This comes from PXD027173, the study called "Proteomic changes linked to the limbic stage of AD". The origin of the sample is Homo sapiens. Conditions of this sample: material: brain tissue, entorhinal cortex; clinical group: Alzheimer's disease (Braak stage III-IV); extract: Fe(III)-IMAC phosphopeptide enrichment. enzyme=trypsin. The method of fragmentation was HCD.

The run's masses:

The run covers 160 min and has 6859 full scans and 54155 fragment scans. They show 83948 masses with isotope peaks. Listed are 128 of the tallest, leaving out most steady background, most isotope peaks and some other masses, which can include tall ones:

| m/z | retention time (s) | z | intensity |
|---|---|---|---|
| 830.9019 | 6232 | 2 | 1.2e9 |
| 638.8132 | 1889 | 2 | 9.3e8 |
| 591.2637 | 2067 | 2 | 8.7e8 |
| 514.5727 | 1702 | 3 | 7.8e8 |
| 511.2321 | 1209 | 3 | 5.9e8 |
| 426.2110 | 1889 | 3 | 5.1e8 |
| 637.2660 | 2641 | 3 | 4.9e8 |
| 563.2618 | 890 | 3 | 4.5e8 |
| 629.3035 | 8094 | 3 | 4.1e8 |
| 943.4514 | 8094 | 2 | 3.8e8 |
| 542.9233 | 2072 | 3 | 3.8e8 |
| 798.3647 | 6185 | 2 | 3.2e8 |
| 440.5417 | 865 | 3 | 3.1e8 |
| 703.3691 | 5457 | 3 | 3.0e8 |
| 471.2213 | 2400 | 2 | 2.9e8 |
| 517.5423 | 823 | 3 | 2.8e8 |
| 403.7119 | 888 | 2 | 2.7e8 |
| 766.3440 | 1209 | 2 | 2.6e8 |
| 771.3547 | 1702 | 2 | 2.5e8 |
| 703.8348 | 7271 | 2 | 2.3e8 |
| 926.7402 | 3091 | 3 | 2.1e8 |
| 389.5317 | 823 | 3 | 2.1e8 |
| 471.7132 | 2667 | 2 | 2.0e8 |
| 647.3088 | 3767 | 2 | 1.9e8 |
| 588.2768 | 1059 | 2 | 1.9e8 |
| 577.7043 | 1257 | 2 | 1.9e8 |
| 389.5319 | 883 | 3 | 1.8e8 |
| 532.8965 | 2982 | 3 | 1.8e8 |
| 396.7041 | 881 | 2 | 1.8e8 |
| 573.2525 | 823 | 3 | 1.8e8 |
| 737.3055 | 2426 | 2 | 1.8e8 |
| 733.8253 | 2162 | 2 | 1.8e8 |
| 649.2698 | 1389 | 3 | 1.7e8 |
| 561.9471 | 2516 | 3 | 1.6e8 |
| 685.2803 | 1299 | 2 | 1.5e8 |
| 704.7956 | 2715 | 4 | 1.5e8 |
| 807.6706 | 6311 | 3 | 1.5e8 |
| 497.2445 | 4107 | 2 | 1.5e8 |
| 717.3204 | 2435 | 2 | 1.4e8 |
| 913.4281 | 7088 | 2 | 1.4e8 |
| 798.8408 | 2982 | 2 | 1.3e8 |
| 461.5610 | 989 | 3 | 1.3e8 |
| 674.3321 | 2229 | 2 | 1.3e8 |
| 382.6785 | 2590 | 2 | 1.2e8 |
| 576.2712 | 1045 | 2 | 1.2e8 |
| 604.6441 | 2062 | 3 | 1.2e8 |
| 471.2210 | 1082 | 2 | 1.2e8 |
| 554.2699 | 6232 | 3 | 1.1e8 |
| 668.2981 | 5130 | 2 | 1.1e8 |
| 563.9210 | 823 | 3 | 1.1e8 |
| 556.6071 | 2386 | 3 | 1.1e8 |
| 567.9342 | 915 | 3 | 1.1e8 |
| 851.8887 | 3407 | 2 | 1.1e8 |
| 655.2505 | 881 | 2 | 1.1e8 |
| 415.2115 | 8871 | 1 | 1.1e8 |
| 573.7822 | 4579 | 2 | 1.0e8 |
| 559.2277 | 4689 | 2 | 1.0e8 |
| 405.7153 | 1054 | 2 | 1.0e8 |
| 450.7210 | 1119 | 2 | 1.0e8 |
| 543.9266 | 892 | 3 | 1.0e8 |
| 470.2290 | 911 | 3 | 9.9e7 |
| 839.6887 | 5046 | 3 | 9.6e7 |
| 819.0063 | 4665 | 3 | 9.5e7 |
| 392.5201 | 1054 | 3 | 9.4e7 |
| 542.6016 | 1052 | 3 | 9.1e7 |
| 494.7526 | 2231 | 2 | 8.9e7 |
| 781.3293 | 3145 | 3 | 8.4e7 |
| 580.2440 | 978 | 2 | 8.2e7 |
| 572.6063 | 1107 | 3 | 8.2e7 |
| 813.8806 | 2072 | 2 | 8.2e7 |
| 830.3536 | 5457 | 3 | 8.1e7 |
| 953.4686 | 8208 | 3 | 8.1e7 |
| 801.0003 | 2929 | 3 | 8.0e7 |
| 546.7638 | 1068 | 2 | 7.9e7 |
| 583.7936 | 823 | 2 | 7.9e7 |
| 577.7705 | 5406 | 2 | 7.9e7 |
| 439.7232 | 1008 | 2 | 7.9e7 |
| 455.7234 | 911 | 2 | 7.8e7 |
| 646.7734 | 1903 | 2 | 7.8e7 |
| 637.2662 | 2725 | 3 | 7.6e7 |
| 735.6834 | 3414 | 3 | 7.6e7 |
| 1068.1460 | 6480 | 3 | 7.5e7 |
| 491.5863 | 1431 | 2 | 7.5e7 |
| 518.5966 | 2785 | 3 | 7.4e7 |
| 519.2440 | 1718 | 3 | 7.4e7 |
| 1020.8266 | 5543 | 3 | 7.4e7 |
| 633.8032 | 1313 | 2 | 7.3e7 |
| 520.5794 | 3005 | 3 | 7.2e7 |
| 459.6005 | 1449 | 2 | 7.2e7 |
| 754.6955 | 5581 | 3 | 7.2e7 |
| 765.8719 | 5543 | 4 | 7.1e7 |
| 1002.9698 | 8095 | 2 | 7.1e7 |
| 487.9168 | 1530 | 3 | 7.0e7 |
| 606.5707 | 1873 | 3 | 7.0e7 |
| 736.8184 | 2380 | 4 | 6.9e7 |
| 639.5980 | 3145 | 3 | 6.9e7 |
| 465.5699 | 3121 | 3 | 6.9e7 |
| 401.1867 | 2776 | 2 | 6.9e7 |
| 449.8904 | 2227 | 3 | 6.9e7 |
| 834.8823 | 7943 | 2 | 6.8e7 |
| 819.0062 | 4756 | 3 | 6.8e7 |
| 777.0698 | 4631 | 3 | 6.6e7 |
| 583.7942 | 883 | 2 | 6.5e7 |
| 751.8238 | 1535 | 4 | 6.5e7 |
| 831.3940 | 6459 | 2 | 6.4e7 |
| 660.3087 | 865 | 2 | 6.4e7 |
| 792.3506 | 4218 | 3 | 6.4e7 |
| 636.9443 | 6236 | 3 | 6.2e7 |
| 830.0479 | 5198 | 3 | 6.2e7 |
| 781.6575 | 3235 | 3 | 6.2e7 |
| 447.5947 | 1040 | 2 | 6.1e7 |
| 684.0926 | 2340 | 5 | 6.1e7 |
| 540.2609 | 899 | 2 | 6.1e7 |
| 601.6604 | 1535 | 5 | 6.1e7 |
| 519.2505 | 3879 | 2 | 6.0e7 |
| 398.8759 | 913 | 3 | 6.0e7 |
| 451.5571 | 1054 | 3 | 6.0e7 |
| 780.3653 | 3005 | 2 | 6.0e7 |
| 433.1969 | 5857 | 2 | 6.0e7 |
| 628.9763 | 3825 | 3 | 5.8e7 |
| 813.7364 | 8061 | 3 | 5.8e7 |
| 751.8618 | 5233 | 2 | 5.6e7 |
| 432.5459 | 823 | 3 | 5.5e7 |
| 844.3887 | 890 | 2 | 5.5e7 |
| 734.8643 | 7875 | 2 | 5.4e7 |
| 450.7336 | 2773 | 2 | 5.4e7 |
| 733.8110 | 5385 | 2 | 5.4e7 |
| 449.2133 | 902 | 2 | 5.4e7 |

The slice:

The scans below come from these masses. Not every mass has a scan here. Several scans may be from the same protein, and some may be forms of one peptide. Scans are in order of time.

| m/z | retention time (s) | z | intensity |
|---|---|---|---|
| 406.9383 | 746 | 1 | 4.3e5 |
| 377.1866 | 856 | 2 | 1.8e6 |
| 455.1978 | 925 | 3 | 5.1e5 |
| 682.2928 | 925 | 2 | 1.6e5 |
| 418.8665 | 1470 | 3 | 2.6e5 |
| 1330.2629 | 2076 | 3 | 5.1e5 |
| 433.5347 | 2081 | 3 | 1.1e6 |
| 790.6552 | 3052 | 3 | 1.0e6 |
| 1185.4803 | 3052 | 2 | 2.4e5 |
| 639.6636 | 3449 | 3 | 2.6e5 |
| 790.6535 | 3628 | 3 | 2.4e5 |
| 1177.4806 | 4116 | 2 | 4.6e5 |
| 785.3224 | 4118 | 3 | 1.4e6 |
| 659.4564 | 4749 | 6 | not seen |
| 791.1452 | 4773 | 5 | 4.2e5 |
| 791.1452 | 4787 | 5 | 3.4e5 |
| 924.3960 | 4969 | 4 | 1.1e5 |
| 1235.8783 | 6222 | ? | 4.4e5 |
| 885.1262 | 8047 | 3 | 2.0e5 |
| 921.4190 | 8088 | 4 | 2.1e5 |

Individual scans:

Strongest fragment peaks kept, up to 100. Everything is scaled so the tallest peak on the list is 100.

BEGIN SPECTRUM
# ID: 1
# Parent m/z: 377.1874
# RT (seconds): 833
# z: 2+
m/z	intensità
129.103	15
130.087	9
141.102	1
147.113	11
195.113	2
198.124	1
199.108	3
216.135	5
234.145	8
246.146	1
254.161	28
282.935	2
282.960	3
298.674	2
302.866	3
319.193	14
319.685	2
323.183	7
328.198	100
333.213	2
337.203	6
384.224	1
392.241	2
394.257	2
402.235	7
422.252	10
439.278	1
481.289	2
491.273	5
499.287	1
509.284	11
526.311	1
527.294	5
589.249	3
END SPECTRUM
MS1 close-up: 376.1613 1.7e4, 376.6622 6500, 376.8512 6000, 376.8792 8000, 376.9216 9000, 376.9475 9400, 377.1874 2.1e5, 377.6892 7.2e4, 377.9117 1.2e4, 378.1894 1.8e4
Putative IDs: no peptide assigned

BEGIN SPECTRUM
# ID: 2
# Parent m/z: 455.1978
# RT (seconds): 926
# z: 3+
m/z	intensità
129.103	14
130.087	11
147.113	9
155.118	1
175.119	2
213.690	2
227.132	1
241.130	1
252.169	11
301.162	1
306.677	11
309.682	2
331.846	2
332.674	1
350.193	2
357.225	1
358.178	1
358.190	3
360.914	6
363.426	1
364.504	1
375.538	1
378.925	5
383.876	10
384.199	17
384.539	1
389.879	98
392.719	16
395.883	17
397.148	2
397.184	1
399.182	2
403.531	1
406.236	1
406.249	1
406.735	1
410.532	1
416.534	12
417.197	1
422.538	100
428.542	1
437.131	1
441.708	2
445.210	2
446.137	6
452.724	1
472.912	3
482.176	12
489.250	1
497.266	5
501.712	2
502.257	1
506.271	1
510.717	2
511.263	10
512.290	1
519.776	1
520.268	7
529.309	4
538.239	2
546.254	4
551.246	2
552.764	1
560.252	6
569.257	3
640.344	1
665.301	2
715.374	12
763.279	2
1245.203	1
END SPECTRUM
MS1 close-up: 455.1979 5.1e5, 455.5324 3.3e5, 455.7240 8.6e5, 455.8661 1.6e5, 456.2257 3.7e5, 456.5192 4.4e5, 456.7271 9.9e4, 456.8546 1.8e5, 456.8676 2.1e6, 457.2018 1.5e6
Putative IDs: {"GSRT[Phospho]PS[Phospho]DRTVK": "fairly high"}
Peak labels: 422.538: parent-H3PO4+++, 384.199: b4-H3PO4, 392.719: y7-H3PO4++, 129.103: y1-H2O, 482.176: b4, 130.087: y1-NH3, 252.169: y4++, 147.113: y1, 560.252: b10-H3PO4++, 510.717: b9-H3PO4++, 309.682: y5++, 441.708: y7++, 763.279: b7-H3PO4, 357.225: int RTV, 301.162: b3, 241.130: b5-H3PO4++

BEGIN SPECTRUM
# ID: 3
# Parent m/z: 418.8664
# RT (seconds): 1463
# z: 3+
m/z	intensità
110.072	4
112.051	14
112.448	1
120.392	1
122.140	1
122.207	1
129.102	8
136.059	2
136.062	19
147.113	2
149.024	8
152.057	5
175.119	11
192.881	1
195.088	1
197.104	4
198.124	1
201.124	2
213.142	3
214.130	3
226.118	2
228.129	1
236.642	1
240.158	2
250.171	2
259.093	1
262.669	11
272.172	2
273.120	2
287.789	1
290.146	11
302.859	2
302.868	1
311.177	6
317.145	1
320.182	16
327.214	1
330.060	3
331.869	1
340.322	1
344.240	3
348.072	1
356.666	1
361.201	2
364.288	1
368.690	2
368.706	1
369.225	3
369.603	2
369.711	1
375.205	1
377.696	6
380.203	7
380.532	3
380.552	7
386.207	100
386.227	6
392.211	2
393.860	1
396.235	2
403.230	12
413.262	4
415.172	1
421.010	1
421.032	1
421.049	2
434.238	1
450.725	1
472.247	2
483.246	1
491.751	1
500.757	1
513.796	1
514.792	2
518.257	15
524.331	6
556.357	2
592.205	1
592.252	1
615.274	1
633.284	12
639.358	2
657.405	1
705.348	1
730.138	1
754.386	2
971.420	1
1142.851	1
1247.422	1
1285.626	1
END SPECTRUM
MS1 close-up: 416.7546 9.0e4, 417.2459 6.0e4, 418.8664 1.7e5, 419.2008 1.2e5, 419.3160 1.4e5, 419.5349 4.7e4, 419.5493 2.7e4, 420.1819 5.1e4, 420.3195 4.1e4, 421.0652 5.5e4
Putative IDs: {"GRLS[Phospho]KDDIDR": "high"}
Peak labels: 386.207: parent-H3PO4+++, 320.182: b6-H3PO4++, 518.257: y4, 633.284: y5, 403.230: y3, 175.119: y1, 262.669: b5-H3PO4++, 290.146: y2, 377.696: b7-H3PO4++, 524.331: b5-H3PO4, 197.104: b2-NH3, 214.130: b2, 396.235: b4-H3PO4, 273.120: y2-NH3, 754.386: b7-H3PO4, 472.247: y8-H3PO4++, 639.358: b6-H3PO4, 327.214: b3, 317.145: y5++, 434.238: b8-H3PO4++, 615.274: y5-H2O, 491.751: b9-H3PO4++

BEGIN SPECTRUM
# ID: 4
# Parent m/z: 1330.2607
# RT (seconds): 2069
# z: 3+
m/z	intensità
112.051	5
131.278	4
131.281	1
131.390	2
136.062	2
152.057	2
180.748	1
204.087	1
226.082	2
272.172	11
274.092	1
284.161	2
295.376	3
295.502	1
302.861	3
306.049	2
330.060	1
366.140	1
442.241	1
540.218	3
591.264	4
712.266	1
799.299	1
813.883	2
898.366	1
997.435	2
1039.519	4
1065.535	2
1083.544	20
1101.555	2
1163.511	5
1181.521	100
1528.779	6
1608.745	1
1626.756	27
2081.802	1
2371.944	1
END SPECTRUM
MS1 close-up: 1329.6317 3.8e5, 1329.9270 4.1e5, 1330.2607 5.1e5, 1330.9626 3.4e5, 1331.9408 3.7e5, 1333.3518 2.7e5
Putative IDs: unknown

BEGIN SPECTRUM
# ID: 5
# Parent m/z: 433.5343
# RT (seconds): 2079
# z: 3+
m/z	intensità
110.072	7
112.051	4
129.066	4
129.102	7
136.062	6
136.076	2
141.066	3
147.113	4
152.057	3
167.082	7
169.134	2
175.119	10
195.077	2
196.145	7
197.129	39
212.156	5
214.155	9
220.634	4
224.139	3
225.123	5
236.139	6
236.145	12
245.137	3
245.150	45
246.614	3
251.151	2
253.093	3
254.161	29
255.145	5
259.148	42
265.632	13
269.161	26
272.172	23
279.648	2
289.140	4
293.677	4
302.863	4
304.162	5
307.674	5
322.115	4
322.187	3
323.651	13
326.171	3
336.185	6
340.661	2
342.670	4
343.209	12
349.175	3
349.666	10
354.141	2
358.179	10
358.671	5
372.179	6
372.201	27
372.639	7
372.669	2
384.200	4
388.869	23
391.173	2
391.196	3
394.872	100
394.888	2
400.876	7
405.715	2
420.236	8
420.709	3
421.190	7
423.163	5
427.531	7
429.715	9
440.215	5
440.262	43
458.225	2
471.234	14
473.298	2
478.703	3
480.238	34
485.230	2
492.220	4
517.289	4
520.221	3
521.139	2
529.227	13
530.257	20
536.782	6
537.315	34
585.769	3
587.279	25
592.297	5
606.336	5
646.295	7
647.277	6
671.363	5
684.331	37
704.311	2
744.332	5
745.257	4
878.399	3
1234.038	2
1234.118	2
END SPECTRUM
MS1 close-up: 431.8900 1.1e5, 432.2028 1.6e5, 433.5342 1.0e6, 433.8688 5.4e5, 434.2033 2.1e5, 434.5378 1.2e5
Putative IDs: {"RPPS[Phospho]PPGPEER": "high"}
Peak labels: 259.148: b5-H3PO4++, 684.331: y6, 254.161: b2, 587.279: y5, 530.257: y4, 265.632: y4++, 175.119: y1, 420.236: b4-H3PO4, 400.876: parent-H3PO4+++, 427.531: parent-H2O+++, 336.185: b7-H3PO4++, 307.674: b6-H3PO4++, 304.162: y2, 671.363: b7-H3PO4, 342.670: y6++, 517.289: b5-H3PO4, 391.196: y7++

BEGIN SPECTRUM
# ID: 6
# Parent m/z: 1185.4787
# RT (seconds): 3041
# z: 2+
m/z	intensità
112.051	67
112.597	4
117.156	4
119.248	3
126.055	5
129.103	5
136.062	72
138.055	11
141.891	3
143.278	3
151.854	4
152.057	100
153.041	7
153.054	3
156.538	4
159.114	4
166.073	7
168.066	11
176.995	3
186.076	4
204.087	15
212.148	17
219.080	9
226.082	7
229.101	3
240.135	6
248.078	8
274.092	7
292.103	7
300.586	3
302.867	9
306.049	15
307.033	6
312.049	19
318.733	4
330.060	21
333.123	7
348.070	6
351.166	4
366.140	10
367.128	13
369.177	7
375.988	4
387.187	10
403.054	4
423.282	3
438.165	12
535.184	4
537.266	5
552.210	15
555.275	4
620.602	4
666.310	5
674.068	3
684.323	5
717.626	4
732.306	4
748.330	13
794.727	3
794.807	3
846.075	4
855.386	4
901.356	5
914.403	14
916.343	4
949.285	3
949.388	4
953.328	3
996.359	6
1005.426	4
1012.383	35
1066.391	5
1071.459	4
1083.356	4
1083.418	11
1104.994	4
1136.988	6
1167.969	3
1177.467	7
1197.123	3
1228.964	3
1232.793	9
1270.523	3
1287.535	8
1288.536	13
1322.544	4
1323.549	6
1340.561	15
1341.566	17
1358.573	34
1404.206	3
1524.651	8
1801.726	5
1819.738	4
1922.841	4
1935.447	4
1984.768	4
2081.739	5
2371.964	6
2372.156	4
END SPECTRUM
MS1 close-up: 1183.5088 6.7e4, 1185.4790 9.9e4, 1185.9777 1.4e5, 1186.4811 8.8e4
Putative IDs: {"EKEPAEGNESSEAPS[Phospho]PVNAM[Oxidation]NS": "high"}
Peak labels: 1012.383: y9, 1358.573: b13, 1341.566: b13-H2O M+1, 1340.561: b13-H2O, 552.210: y5, 914.403: y9-H3PO4, 367.128: y3, 748.330: y7, 438.165: y4, 1083.418: y10, 387.187: b3, 1524.651: b15-H3PO4, 1287.535: b12, 369.177: b3-H2O, 333.123: int NAM[Oxidation], 240.135: b2-H2O, 537.266: b5-H2O, 666.310: b6-H2O, 684.323: b6, 1801.726: b17-NH3, 901.356: b17-NH3++, 1066.391: y10-NH3, 535.184: y5-NH3, 855.386: b8, 555.275: b5, 1071.459: b10

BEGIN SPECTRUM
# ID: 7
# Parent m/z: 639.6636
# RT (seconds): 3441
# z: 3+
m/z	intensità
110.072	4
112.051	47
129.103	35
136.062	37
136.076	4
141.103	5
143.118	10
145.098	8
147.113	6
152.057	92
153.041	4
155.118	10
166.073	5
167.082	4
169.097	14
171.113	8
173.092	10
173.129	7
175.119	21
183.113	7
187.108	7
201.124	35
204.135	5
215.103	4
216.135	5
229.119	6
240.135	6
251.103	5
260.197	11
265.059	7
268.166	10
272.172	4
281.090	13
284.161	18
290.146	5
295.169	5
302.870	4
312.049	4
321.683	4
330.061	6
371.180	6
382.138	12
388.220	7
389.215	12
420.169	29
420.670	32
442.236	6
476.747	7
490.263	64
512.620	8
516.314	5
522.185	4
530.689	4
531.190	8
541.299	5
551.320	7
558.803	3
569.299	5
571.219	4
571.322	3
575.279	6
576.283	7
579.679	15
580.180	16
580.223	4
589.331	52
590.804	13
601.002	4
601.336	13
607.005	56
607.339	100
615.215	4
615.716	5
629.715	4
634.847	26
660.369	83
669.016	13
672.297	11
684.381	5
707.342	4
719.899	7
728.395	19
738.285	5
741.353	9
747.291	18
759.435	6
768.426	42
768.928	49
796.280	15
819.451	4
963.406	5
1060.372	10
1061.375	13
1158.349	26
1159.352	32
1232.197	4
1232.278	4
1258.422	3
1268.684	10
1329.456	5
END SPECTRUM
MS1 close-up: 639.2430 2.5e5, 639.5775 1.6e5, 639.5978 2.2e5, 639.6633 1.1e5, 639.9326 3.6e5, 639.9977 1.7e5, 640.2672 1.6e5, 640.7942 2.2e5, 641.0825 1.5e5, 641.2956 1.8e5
Putative IDs: {"S[Phospho]LTPAVPVESKPDKPSGK": "medium", "SLT[Phospho]PAVPVESKPDKPSGK": "very low"}
These differ only in where the modification sits.
Peak labels (first sequence): 607.339: parent-H3PO4+++ M+1, 607.005: parent-H3PO4+++, 768.928: y15++ M+1, 768.426: y15++, 129.103: y1-H2O, 634.847: y12++, 728.395: y7, 284.161: b3-H3PO4, 281.090: b2, 382.138: b3, 1268.684: y12, 512.620: y15+++, 187.108: y2-NH3, 719.899: y14++, 183.113: b2-H3PO4, 551.320: b6-H3PO4, 388.220: y4, 147.113: y1, 684.381: y13++, 204.135: y2, 516.314: y5

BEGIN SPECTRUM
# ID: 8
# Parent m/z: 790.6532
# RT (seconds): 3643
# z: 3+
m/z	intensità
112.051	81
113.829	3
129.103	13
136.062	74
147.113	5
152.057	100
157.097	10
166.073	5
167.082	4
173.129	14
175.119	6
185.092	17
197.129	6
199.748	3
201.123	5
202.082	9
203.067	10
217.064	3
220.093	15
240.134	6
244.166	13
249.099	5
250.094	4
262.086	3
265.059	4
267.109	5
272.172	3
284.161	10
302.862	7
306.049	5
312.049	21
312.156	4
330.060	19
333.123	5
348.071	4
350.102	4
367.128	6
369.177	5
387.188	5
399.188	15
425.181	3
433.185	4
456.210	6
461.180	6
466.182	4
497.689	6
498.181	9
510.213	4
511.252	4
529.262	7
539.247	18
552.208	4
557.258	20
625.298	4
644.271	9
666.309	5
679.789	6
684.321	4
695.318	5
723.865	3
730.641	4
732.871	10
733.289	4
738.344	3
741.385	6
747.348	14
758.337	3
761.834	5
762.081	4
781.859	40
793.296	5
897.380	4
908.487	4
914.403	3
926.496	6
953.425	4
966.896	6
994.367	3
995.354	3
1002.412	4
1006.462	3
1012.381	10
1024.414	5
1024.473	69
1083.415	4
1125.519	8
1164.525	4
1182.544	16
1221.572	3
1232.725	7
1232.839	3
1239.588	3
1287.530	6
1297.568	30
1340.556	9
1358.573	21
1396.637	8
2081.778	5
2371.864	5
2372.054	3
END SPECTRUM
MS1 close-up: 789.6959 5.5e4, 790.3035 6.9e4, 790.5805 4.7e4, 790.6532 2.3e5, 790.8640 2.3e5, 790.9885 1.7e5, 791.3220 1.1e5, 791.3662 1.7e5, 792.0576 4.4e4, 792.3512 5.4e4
Same neutral mass as scan 6, in a different charge state, but 10 min later. Recurring here: that scan's b3, b6, b12, b13, y3, y5, y9 and y10.
Putative IDs: {"EKEPAEGNESSEAPS[Phospho]PVNAM[Oxidation]NS": "fairly high"}
Peak labels: 1358.573: b13, 185.092: b3-H2O++, 220.093: y2, 203.067: y2-NH3, 1012.381: y9, 644.271: b12++, 202.082: y2-H2O, 1340.556: b13-H2O, 240.134: b2-H2O, 1287.530: b12, 679.789: b13++, 367.128: y3, 966.896: b18++, 369.177: b3-H2O, 666.309: b6-H2O, 387.188: b3, 684.321: b6, 1002.412: b19++, 953.425: b19-H3PO4++, 1083.415: y10, 350.102: y3-NH3, 552.208: y5, 914.403: y9-H3PO4, 995.354: y9-NH3, 994.367: y9-H2O

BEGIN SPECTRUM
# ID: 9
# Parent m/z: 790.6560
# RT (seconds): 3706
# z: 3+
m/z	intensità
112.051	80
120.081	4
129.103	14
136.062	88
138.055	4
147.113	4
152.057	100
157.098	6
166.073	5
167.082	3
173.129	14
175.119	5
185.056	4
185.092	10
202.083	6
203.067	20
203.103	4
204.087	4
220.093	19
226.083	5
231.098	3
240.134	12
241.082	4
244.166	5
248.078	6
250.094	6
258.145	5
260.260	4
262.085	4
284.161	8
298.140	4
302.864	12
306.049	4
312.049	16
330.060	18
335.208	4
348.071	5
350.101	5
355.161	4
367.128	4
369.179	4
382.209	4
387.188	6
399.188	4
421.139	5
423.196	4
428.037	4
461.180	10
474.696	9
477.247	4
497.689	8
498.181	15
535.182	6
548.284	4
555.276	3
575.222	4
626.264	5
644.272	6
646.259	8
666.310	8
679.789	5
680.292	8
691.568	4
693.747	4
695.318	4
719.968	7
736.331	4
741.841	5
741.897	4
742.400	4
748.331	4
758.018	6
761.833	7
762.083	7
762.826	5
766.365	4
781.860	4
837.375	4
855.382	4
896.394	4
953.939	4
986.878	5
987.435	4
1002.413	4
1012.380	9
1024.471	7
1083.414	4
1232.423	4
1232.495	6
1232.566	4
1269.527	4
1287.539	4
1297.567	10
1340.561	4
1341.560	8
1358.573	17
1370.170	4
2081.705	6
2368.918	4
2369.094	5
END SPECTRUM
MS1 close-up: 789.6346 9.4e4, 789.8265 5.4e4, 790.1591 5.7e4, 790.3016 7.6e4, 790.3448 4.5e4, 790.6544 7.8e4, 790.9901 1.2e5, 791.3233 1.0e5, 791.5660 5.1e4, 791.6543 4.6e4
Same neutral mass as scan 6, in a different charge state, but 11 min later. Shared peaks include scan 6's b5, b8, b12, b13, y3, y7, y9 and y10.
Putative IDs: {"EKEPAEGNESSEAPS[Phospho]PVNAM[Oxidation]NS": "fairly high"}
Peak labels: 203.067: y2-NH3, 220.093: y2, 1358.573: b13, 240.134: b2-H2O, 461.180: int PS[Phospho]PV, 185.092: b3-H2O++, 1012.380: y9, 666.310: b6-H2O, 646.259: int PS[Phospho]PVNA, 644.272: b12++, 387.188: b3, 535.182: y5-NH3, 202.083: y2-H2O, 258.145: b2, 421.139: y4-NH3, 762.826: b15-H3PO4++, 350.101: y3-NH3, 679.789: b13++, 367.128: y3, 748.331: y7, 1083.414: y10, 355.161: int PAEG, 1340.561: b13-H2O, 1269.527: b12-H2O, 855.382: b8, 1002.413: b19++, 382.209: int PVNA, 837.375: b8-H2O, 1287.539: b12, 298.140: int EPA, 575.222: int PS[Phospho]PVN, 369.179: b3-H2O, 555.276: b5

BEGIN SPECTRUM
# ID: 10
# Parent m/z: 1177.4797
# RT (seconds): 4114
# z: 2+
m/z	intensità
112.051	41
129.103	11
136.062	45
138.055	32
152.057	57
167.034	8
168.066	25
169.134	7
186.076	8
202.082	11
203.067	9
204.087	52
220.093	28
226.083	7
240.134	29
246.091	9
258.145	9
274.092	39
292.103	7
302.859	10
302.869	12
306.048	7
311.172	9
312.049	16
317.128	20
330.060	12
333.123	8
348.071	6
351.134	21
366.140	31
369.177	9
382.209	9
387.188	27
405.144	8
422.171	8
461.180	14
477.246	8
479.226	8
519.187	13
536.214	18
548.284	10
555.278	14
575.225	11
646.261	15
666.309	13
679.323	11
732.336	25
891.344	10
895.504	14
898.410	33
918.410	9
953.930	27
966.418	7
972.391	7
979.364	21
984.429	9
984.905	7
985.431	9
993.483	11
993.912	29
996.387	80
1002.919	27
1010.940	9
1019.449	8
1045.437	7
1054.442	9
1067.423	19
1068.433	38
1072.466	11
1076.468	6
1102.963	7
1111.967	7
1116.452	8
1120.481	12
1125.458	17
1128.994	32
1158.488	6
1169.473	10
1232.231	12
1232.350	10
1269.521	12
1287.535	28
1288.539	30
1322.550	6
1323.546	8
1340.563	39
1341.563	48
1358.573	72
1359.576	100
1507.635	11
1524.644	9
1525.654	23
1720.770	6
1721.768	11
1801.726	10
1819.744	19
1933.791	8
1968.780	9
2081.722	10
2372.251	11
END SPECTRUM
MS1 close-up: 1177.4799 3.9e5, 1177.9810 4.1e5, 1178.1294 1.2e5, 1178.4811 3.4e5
Compared with scan 8, the neutral mass is about 15.99 Da lighter. Recurring here: scan 8's b3, b12, b13 and y2. Moved by the same mass: scan 8's y3 to 351.134, y5 to 536.214, y9 to 996.387, y10 to 1067.423.
Putative IDs: {"EKEPAEGNESSEAPS[Phospho]PVNAMNS": "high"}
Peak labels: 1359.576: b13 M+1, 996.387: y9, 1358.573: b13, 1341.563: b13-H2O M+1, 1340.563: b13-H2O, 898.410: y9-H3PO4, 1288.539: b12 M+1, 993.912: b19-NH3++, 240.134: b2-H2O, 220.093: y2, 1287.535: b12, 387.188: b3, 732.336: y7, 351.134: y3, 979.364: y9-NH3, 317.128: int NAM, 1067.423: y10, 536.214: y5, 646.261: int PS[Phospho]PVNA, 461.180: int PS[Phospho]PV, 555.278: b5, 666.309: b6-H2O, 519.187: y5-NH3, 1269.521: b12-H2O, 202.082: y2-H2O, 575.225: int PS[Phospho]PVN, 1721.768: b17-H3PO4 M+1, 1801.726: b17-NH3, 258.145: b2, 985.431: b9 M+1, 1524.644: b15-H3PO4, 382.209: int PVNA, 369.177: b3-H2O, 203.067: y2-NH3, 984.429: b9, 1054.442: b10-NH3, 311.172: int PVN, 422.171: y4, 405.144: y4-NH3, 1116.452: b21-NH3++, 333.123: y3-H2O, 966.418: b9-H2O, 1720.770: b17-H3PO4, 1158.488: b11

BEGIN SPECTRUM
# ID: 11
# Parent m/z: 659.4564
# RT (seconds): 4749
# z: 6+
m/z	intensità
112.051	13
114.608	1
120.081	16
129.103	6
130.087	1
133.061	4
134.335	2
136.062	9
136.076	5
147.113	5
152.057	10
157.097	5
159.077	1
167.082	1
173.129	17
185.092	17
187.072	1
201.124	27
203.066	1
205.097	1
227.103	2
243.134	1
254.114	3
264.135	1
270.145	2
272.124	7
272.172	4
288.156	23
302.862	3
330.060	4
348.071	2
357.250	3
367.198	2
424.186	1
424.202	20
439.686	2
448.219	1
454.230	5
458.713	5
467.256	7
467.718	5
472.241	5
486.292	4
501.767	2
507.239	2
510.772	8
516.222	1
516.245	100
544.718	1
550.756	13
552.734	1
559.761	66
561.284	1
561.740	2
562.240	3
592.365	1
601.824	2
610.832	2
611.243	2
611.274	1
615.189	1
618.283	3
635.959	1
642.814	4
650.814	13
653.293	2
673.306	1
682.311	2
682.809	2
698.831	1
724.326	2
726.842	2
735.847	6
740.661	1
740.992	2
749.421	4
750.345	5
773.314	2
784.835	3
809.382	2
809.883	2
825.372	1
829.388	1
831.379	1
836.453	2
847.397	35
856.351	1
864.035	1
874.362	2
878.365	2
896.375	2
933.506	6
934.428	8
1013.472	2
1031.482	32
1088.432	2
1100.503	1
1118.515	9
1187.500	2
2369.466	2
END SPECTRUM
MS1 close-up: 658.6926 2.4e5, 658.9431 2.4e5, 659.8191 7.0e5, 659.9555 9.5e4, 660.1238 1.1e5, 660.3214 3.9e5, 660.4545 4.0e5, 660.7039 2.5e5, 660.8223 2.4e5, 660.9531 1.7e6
Putative IDs: {"EKEDAHADPEIQPMKEDDGTFGEYS[Phospho]DAEDHKPLK": "fairly high"}
Peak labels: 185.092: b3-H2O++, 120.081: immonium F, 129.103: y1-H2O, 735.847: y13-H3PO4++, 136.076: immonium Y, 147.113: y1, 642.814: y11-H3PO4++, 784.835: y13++, 357.250: y3, 618.283: b11++, 439.686: b8-H2O++, 809.883: y14-H3PO4++ M+1, 561.740: b10++, 896.375: b8, 809.382: y14-H3PO4++, 878.365: b8-H2O, 682.809: b12++ M+1, 682.311: b12++, 552.734: b10-H2O++, 561.284: y10-H3PO4++, 130.087: y1-NH3, 673.306: b12-H2O++

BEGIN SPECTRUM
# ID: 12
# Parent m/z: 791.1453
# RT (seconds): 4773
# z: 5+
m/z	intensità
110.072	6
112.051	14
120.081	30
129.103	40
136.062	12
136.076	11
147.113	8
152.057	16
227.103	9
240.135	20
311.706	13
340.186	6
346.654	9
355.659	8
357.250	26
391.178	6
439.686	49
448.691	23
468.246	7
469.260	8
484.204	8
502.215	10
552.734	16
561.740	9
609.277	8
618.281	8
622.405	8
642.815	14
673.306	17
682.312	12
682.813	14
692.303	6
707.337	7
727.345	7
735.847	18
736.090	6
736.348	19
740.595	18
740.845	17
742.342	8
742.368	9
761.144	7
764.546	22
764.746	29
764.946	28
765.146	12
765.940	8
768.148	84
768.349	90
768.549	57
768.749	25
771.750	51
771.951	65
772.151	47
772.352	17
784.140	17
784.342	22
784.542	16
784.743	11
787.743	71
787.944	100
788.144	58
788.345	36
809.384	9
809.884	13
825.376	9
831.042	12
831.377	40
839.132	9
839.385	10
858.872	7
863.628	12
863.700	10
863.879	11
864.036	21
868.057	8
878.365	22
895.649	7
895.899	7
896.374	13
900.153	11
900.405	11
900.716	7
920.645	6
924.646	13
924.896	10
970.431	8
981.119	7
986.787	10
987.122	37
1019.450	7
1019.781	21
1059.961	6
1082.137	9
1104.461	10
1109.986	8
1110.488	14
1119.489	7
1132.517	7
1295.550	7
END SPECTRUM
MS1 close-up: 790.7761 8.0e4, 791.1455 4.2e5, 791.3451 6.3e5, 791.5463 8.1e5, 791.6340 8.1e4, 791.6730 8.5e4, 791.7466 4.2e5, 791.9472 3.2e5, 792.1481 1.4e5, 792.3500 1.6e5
Same neutral mass as scan 11, at another charge and at about the same time. The peaks in common include that scan's b8, b10++, b11++, b12++, y1 and y3.
Putative IDs: {"EKEDAHADPEIQPMKEDDGTFGEYS[Phospho]DAEDHKPLK": "fairly high"}
Peak labels: 787.944: parent-NH3^5 M+1, 787.743: parent-NH3^5, 788.144: parent-NH3^5 M+2, 439.686: b8-H2O++, 129.103: y1-H2O, 788.345: parent-NH3^5 M+3, 120.081: immonium F, 357.250: y3, 448.691: b8++, 878.365: b8-H2O, 864.036: y22+++ M+1, 1019.781: y26+++ M+1, 240.135: b2-H2O, 736.348: y13-H3PO4++ M+1, 735.847: y13-H3PO4++, 673.306: b12-H2O++, 552.734: b10-H2O++, 642.815: y11-H3PO4++, 682.813: b12++ M+1, 1110.488: b20-H2O++ M+1, 311.706: y5++, 896.374: b8, 809.884: y14-H3PO4++ M+1, 682.312: b12++, 136.076: immonium Y, 502.215: b4, 863.700: y22+++, 1104.461: b10-H2O, 561.740: b10++, 346.654: b6-H2O++, 809.384: y14-H3PO4++, 147.113: y1, 484.204: b4-H2O, 609.277: b11-H2O++, 355.659: b6++, 469.260: y8++, 1109.986: b20-H2O++, 622.405: y5, 618.281: b11++, 468.246: int PEIQ, 1019.450: y26+++, 707.337: y12-H3PO4++, 110.072: immonium H, 340.186: int PEI, 692.303: b6-H2O, 391.178: b7++

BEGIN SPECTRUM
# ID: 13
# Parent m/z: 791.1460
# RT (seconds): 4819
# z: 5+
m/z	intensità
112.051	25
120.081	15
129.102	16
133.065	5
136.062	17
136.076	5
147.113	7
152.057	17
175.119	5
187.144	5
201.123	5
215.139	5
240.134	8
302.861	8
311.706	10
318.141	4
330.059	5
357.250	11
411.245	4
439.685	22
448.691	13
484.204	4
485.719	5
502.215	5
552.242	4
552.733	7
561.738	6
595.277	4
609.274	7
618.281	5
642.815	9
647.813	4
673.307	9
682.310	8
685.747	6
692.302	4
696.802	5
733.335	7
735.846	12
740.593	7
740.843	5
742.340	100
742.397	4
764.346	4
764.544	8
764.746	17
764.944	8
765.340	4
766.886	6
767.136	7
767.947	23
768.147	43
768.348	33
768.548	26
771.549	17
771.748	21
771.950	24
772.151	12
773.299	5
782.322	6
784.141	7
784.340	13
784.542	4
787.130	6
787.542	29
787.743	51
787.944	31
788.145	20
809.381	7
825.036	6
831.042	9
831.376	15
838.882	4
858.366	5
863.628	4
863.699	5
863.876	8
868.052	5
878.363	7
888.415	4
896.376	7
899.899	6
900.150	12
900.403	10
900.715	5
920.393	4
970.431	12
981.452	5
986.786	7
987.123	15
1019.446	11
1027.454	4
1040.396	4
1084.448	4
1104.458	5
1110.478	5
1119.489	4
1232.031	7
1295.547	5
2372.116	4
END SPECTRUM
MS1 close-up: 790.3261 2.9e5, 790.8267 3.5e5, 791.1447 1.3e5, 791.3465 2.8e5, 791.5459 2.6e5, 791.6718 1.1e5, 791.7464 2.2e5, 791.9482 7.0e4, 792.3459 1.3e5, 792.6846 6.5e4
The same neutral mass as scan 11, in a different charge state. The peaks in common include that scan's b8, b10++, b11++, b12++, y1 and y3.
Putative IDs: {"EKEDAHADPEIQPMKEDDGTFGEYS[Phospho]DAEDHKPLK": "fairly high"}
Peak labels: 787.743: parent-NH3^5, 787.944: parent-NH3^5 M+1, 787.542: parent-H2O^5, 771.950: parent-H3PO4^5 M+2, 439.685: b8-H2O++, 771.748: parent-H3PO4^5 M+1, 788.145: parent-NH3^5 M+2, 771.549: parent-H3PO4^5, 129.102: y1-H2O, 120.081: immonium F, 448.691: b8++, 735.846: y13-H3PO4++, 772.151: parent-H3PO4^5 M+3, 1019.446: y26+++, 357.250: y3, 311.706: y5++, 642.815: y11-H3PO4++, 673.307: b12-H2O++, 682.310: b12++, 240.134: b2-H2O, 878.363: b8-H2O, 609.274: b11-H2O++, 896.376: b8, 552.733: b10-H2O++, 809.381: y14-H3PO4++, 147.113: y1, 561.738: b10++, 1104.458: b10-H2O, 863.699: y22+++, 618.281: b11++, 1110.478: b20-NH3++, 502.215: b4, 858.366: y14++, 136.076: immonium Y, 888.415: y16-H3PO4++, 692.302: b6-H2O, 765.340: y33^5, 484.204: b4-H2O

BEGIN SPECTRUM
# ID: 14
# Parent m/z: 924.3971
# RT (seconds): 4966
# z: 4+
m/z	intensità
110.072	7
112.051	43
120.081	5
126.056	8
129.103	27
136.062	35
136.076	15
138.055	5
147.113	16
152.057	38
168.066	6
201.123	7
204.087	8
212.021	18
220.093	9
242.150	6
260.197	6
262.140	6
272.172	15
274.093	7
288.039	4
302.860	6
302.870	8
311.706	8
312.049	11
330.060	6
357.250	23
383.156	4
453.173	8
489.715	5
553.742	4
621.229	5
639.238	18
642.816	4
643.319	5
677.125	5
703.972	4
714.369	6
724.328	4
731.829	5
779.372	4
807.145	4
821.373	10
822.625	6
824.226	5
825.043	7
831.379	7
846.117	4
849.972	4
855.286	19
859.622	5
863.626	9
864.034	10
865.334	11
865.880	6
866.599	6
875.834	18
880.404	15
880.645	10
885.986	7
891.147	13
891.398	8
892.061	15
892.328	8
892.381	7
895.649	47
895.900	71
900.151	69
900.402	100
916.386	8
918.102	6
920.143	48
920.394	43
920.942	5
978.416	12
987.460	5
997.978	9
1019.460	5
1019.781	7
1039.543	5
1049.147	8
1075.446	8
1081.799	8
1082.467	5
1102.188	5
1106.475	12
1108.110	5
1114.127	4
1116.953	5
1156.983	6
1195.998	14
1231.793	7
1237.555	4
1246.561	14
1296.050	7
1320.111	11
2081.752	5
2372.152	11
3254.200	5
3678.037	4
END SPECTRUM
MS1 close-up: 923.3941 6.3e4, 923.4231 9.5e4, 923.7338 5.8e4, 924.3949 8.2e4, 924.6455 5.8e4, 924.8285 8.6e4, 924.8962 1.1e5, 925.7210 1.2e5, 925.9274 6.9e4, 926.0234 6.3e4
Relative to scan 12, this peptide measures about 257.13 Da lighter. Shared peaks include scan 12's y1, y3 and y5++. Moved by the same mass, divided by the ion's charge: that scan's b8 to 639.238 (b6 here), b11++ to 489.715 (b9++ here), b12++ to 553.742 (b10++ here).
Putative IDs: {"EDAHADPEIQPMKEDDGTFGEY[Phospho]SDAEDHKPLK": "medium", "EDAHADPEIQPMKEDDGTFGEYS[Phospho]DAEDHKPLK": "very low"}
These differ only in where the modification sits.
Peak labels (first sequence): 920.143: parent-NH3++++, 920.394: parent-NH3++++ M+1, 129.103: y1-H2O, 357.250: y3, 639.238: b6, 147.113: y1, 136.076: immonium Y, 978.416: b9, 1106.475: b10, 865.334: b8, 311.706: y5++, 453.173: b4, 110.072: immonium H, 260.197: y2, 1156.983: b21++, 621.229: b6-H2O, 489.715: b9++, 120.081: immonium F, 1116.953: y19++, 731.829: b13++, 553.742: b10++

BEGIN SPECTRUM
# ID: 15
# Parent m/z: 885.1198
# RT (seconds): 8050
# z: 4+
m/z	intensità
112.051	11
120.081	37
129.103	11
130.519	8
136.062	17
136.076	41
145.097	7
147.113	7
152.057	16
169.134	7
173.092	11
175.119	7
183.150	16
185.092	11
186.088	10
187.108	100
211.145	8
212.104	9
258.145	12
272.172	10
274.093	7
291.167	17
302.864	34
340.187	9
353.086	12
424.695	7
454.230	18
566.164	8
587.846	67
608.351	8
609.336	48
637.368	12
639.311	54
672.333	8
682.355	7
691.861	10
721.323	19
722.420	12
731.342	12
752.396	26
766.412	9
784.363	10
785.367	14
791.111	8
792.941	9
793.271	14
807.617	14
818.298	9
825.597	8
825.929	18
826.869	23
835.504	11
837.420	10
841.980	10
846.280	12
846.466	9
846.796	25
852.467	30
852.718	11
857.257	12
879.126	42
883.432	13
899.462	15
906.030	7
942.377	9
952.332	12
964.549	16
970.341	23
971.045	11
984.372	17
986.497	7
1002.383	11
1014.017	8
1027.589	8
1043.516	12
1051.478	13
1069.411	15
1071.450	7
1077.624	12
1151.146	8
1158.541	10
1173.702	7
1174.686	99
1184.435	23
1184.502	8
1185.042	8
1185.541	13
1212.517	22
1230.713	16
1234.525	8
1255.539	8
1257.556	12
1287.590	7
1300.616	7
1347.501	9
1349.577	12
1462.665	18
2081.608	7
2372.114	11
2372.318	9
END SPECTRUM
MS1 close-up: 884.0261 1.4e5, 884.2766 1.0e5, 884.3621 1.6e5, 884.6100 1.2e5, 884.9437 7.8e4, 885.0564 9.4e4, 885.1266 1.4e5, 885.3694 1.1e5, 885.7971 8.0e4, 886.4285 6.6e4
Putative IDs: {"KEDS[Phospho]DDSLVDYGEGVN[Deamidated]GQFNEDGSFIGQYSGK": "medium", "KEDS[Phospho]DDSLVDYGEGVNGQFN[Deamidated]EDGSFIGQYSGK": "very low", "KEDS[Phospho]DDSLVDYGEGVNGQFNEDGSFIGQYSGK isolated at M+1": "very low"}
The extra dalton could be deamidation or an isotope peak.
Peak labels (first sequence): 187.108: y2-NH3, 639.311: y6, 136.076: immonium Y, 120.081: immonium F, 752.396: y7, 1184.435: b10, 970.341: b8, 454.230: y4, 291.167: y3, 1069.411: b9, 899.462: y8, 857.257: b7, 1043.516: y10, 258.145: b2, 952.332: b8-H2O, 129.103: y1-H2O, 1158.541: y11, 1347.501: b11, 986.497: y9, 1287.590: y12, 147.113: y1

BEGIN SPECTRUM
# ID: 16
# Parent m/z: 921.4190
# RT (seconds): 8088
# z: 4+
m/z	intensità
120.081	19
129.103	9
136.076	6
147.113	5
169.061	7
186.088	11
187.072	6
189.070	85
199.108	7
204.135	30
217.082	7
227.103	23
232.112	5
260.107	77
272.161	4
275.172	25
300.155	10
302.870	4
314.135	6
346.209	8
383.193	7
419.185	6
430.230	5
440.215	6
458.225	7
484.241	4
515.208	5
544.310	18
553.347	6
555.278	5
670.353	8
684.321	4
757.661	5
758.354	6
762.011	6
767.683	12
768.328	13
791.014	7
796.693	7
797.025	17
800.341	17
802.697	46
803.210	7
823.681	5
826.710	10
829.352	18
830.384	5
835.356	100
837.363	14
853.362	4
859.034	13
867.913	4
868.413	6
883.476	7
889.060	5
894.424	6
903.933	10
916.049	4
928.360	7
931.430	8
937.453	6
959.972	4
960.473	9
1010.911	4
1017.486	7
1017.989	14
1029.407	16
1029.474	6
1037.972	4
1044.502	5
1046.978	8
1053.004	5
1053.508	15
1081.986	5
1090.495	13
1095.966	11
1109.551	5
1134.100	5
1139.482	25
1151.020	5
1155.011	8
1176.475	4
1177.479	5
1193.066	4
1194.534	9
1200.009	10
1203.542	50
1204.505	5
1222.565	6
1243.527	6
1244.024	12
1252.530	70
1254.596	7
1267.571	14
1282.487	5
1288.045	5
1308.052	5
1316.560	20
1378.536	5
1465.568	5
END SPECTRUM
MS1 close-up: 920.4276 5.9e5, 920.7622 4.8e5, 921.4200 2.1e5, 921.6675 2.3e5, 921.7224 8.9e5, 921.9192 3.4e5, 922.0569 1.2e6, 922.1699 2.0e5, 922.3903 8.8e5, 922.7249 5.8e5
Putative IDs: {"EGITGPPADSSKPIGPDDAIDALSSDFTC[Carbamidomethyl]GS[Phospho]PTAAGK": "high"}
Peak labels: 204.135: y2, 275.172: y3, 120.081: immonium F, 544.310: y6, 1029.407: y10, 1017.989: b21++ M+1, 768.328: y8, 300.155: b3, 960.473: b20++ M+1, 129.103: y1-H2O, 346.209: y4, 670.353: y8-H3PO4, 931.430: y10-H3PO4, 383.193: b4-H2O, 1017.486: b21++, 169.061: b2-H2O, 928.360: y9, 458.225: b5, 868.413: b18++ M+1, 440.215: b5-H2O, 187.072: b2, 894.424: b19-H2O++, 1109.551: b23++, 515.208: y10++, 1044.502: b22-NH3++, 1465.568: y14, 147.113: y1, 555.278: b6, 830.384: y9-H3PO4, 1053.004: b22++, 1177.479: y11 M+1, 430.230: y5-NH3, 1378.536: y13, 272.161: a3, 1176.475: y11, 867.913: b18++, 959.972: b20++

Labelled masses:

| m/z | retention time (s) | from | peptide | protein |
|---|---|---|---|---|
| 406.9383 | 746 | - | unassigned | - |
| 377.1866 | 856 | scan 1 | unassigned | - |
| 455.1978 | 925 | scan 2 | GSRT[Phospho]PS[Phospho]DRTVK | NRCAM |
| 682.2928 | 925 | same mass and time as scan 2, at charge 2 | GSRT[Phospho]PS[Phospho]DRTVK | NRCAM |
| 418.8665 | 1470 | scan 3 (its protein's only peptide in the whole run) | GRLS[Phospho]KDDIDR | HSPA2 (rests on one peptide) |
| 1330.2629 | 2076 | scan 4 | unassigned | - |
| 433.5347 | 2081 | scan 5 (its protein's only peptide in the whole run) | RPPS[Phospho]PPGPEER | CRACD (rests on one peptide) |
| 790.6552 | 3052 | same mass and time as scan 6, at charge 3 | EKEPAEGNESSEAPS[Phospho]PVNAM[Oxidation]NS | NRCAM |
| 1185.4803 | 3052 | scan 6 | EKEPAEGNESSEAPS[Phospho]PVNAM[Oxidation]NS | NRCAM |
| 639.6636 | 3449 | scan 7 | S[Phospho]LTPAVPVESKPDKPSGK (site uncertain) | CAST |
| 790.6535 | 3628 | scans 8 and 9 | EKEPAEGNESSEAPS[Phospho]PVNAM[Oxidation]NS | NRCAM |
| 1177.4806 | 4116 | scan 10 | EKEPAEGNESSEAPS[Phospho]PVNAMNS | NRCAM |
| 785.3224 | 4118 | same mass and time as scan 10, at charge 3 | EKEPAEGNESSEAPS[Phospho]PVNAMNS | NRCAM |
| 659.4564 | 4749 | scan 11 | EKEDAHADPEIQPMKEDDGTFGEYS[Phospho]DAEDHKPLK | NRCAM |
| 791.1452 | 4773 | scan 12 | EKEDAHADPEIQPMKEDDGTFGEYS[Phospho]DAEDHKPLK | NRCAM |
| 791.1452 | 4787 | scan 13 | EKEDAHADPEIQPMKEDDGTFGEYS[Phospho]DAEDHKPLK | NRCAM |
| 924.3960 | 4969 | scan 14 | EDAHADPEIQPMKEDDGTFGEY[Phospho]SDAEDHKPLK (site uncertain) | NRCAM |
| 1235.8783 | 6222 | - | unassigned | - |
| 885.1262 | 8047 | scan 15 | KEDS[Phospho]DDSLVDYGEGVN[Deamidated]GQFNEDGSFIGQYSGK (uncertain) | NRCAM |
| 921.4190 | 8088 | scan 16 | EGITGPPADSSKPIGPDDAIDALSSDFTC[Carbamidomethyl]GS[Phospho]PTAAGK | CAST |

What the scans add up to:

- Scans 2, 6, 8, 9, 10, 11, 12, 13, 14 and 15: 5 peptides of Neuronal cell adhesion molecule (NRCAM, Q92823). These scans cover residues 1202-1235, 1237-1279 and 1281-1302 of its 1304 residues.
- Scans 7 and 16: 2 peptides of Calpastatin (CAST, P20810). These scans cover residues 133-150 and 213-249 of its 708 residues.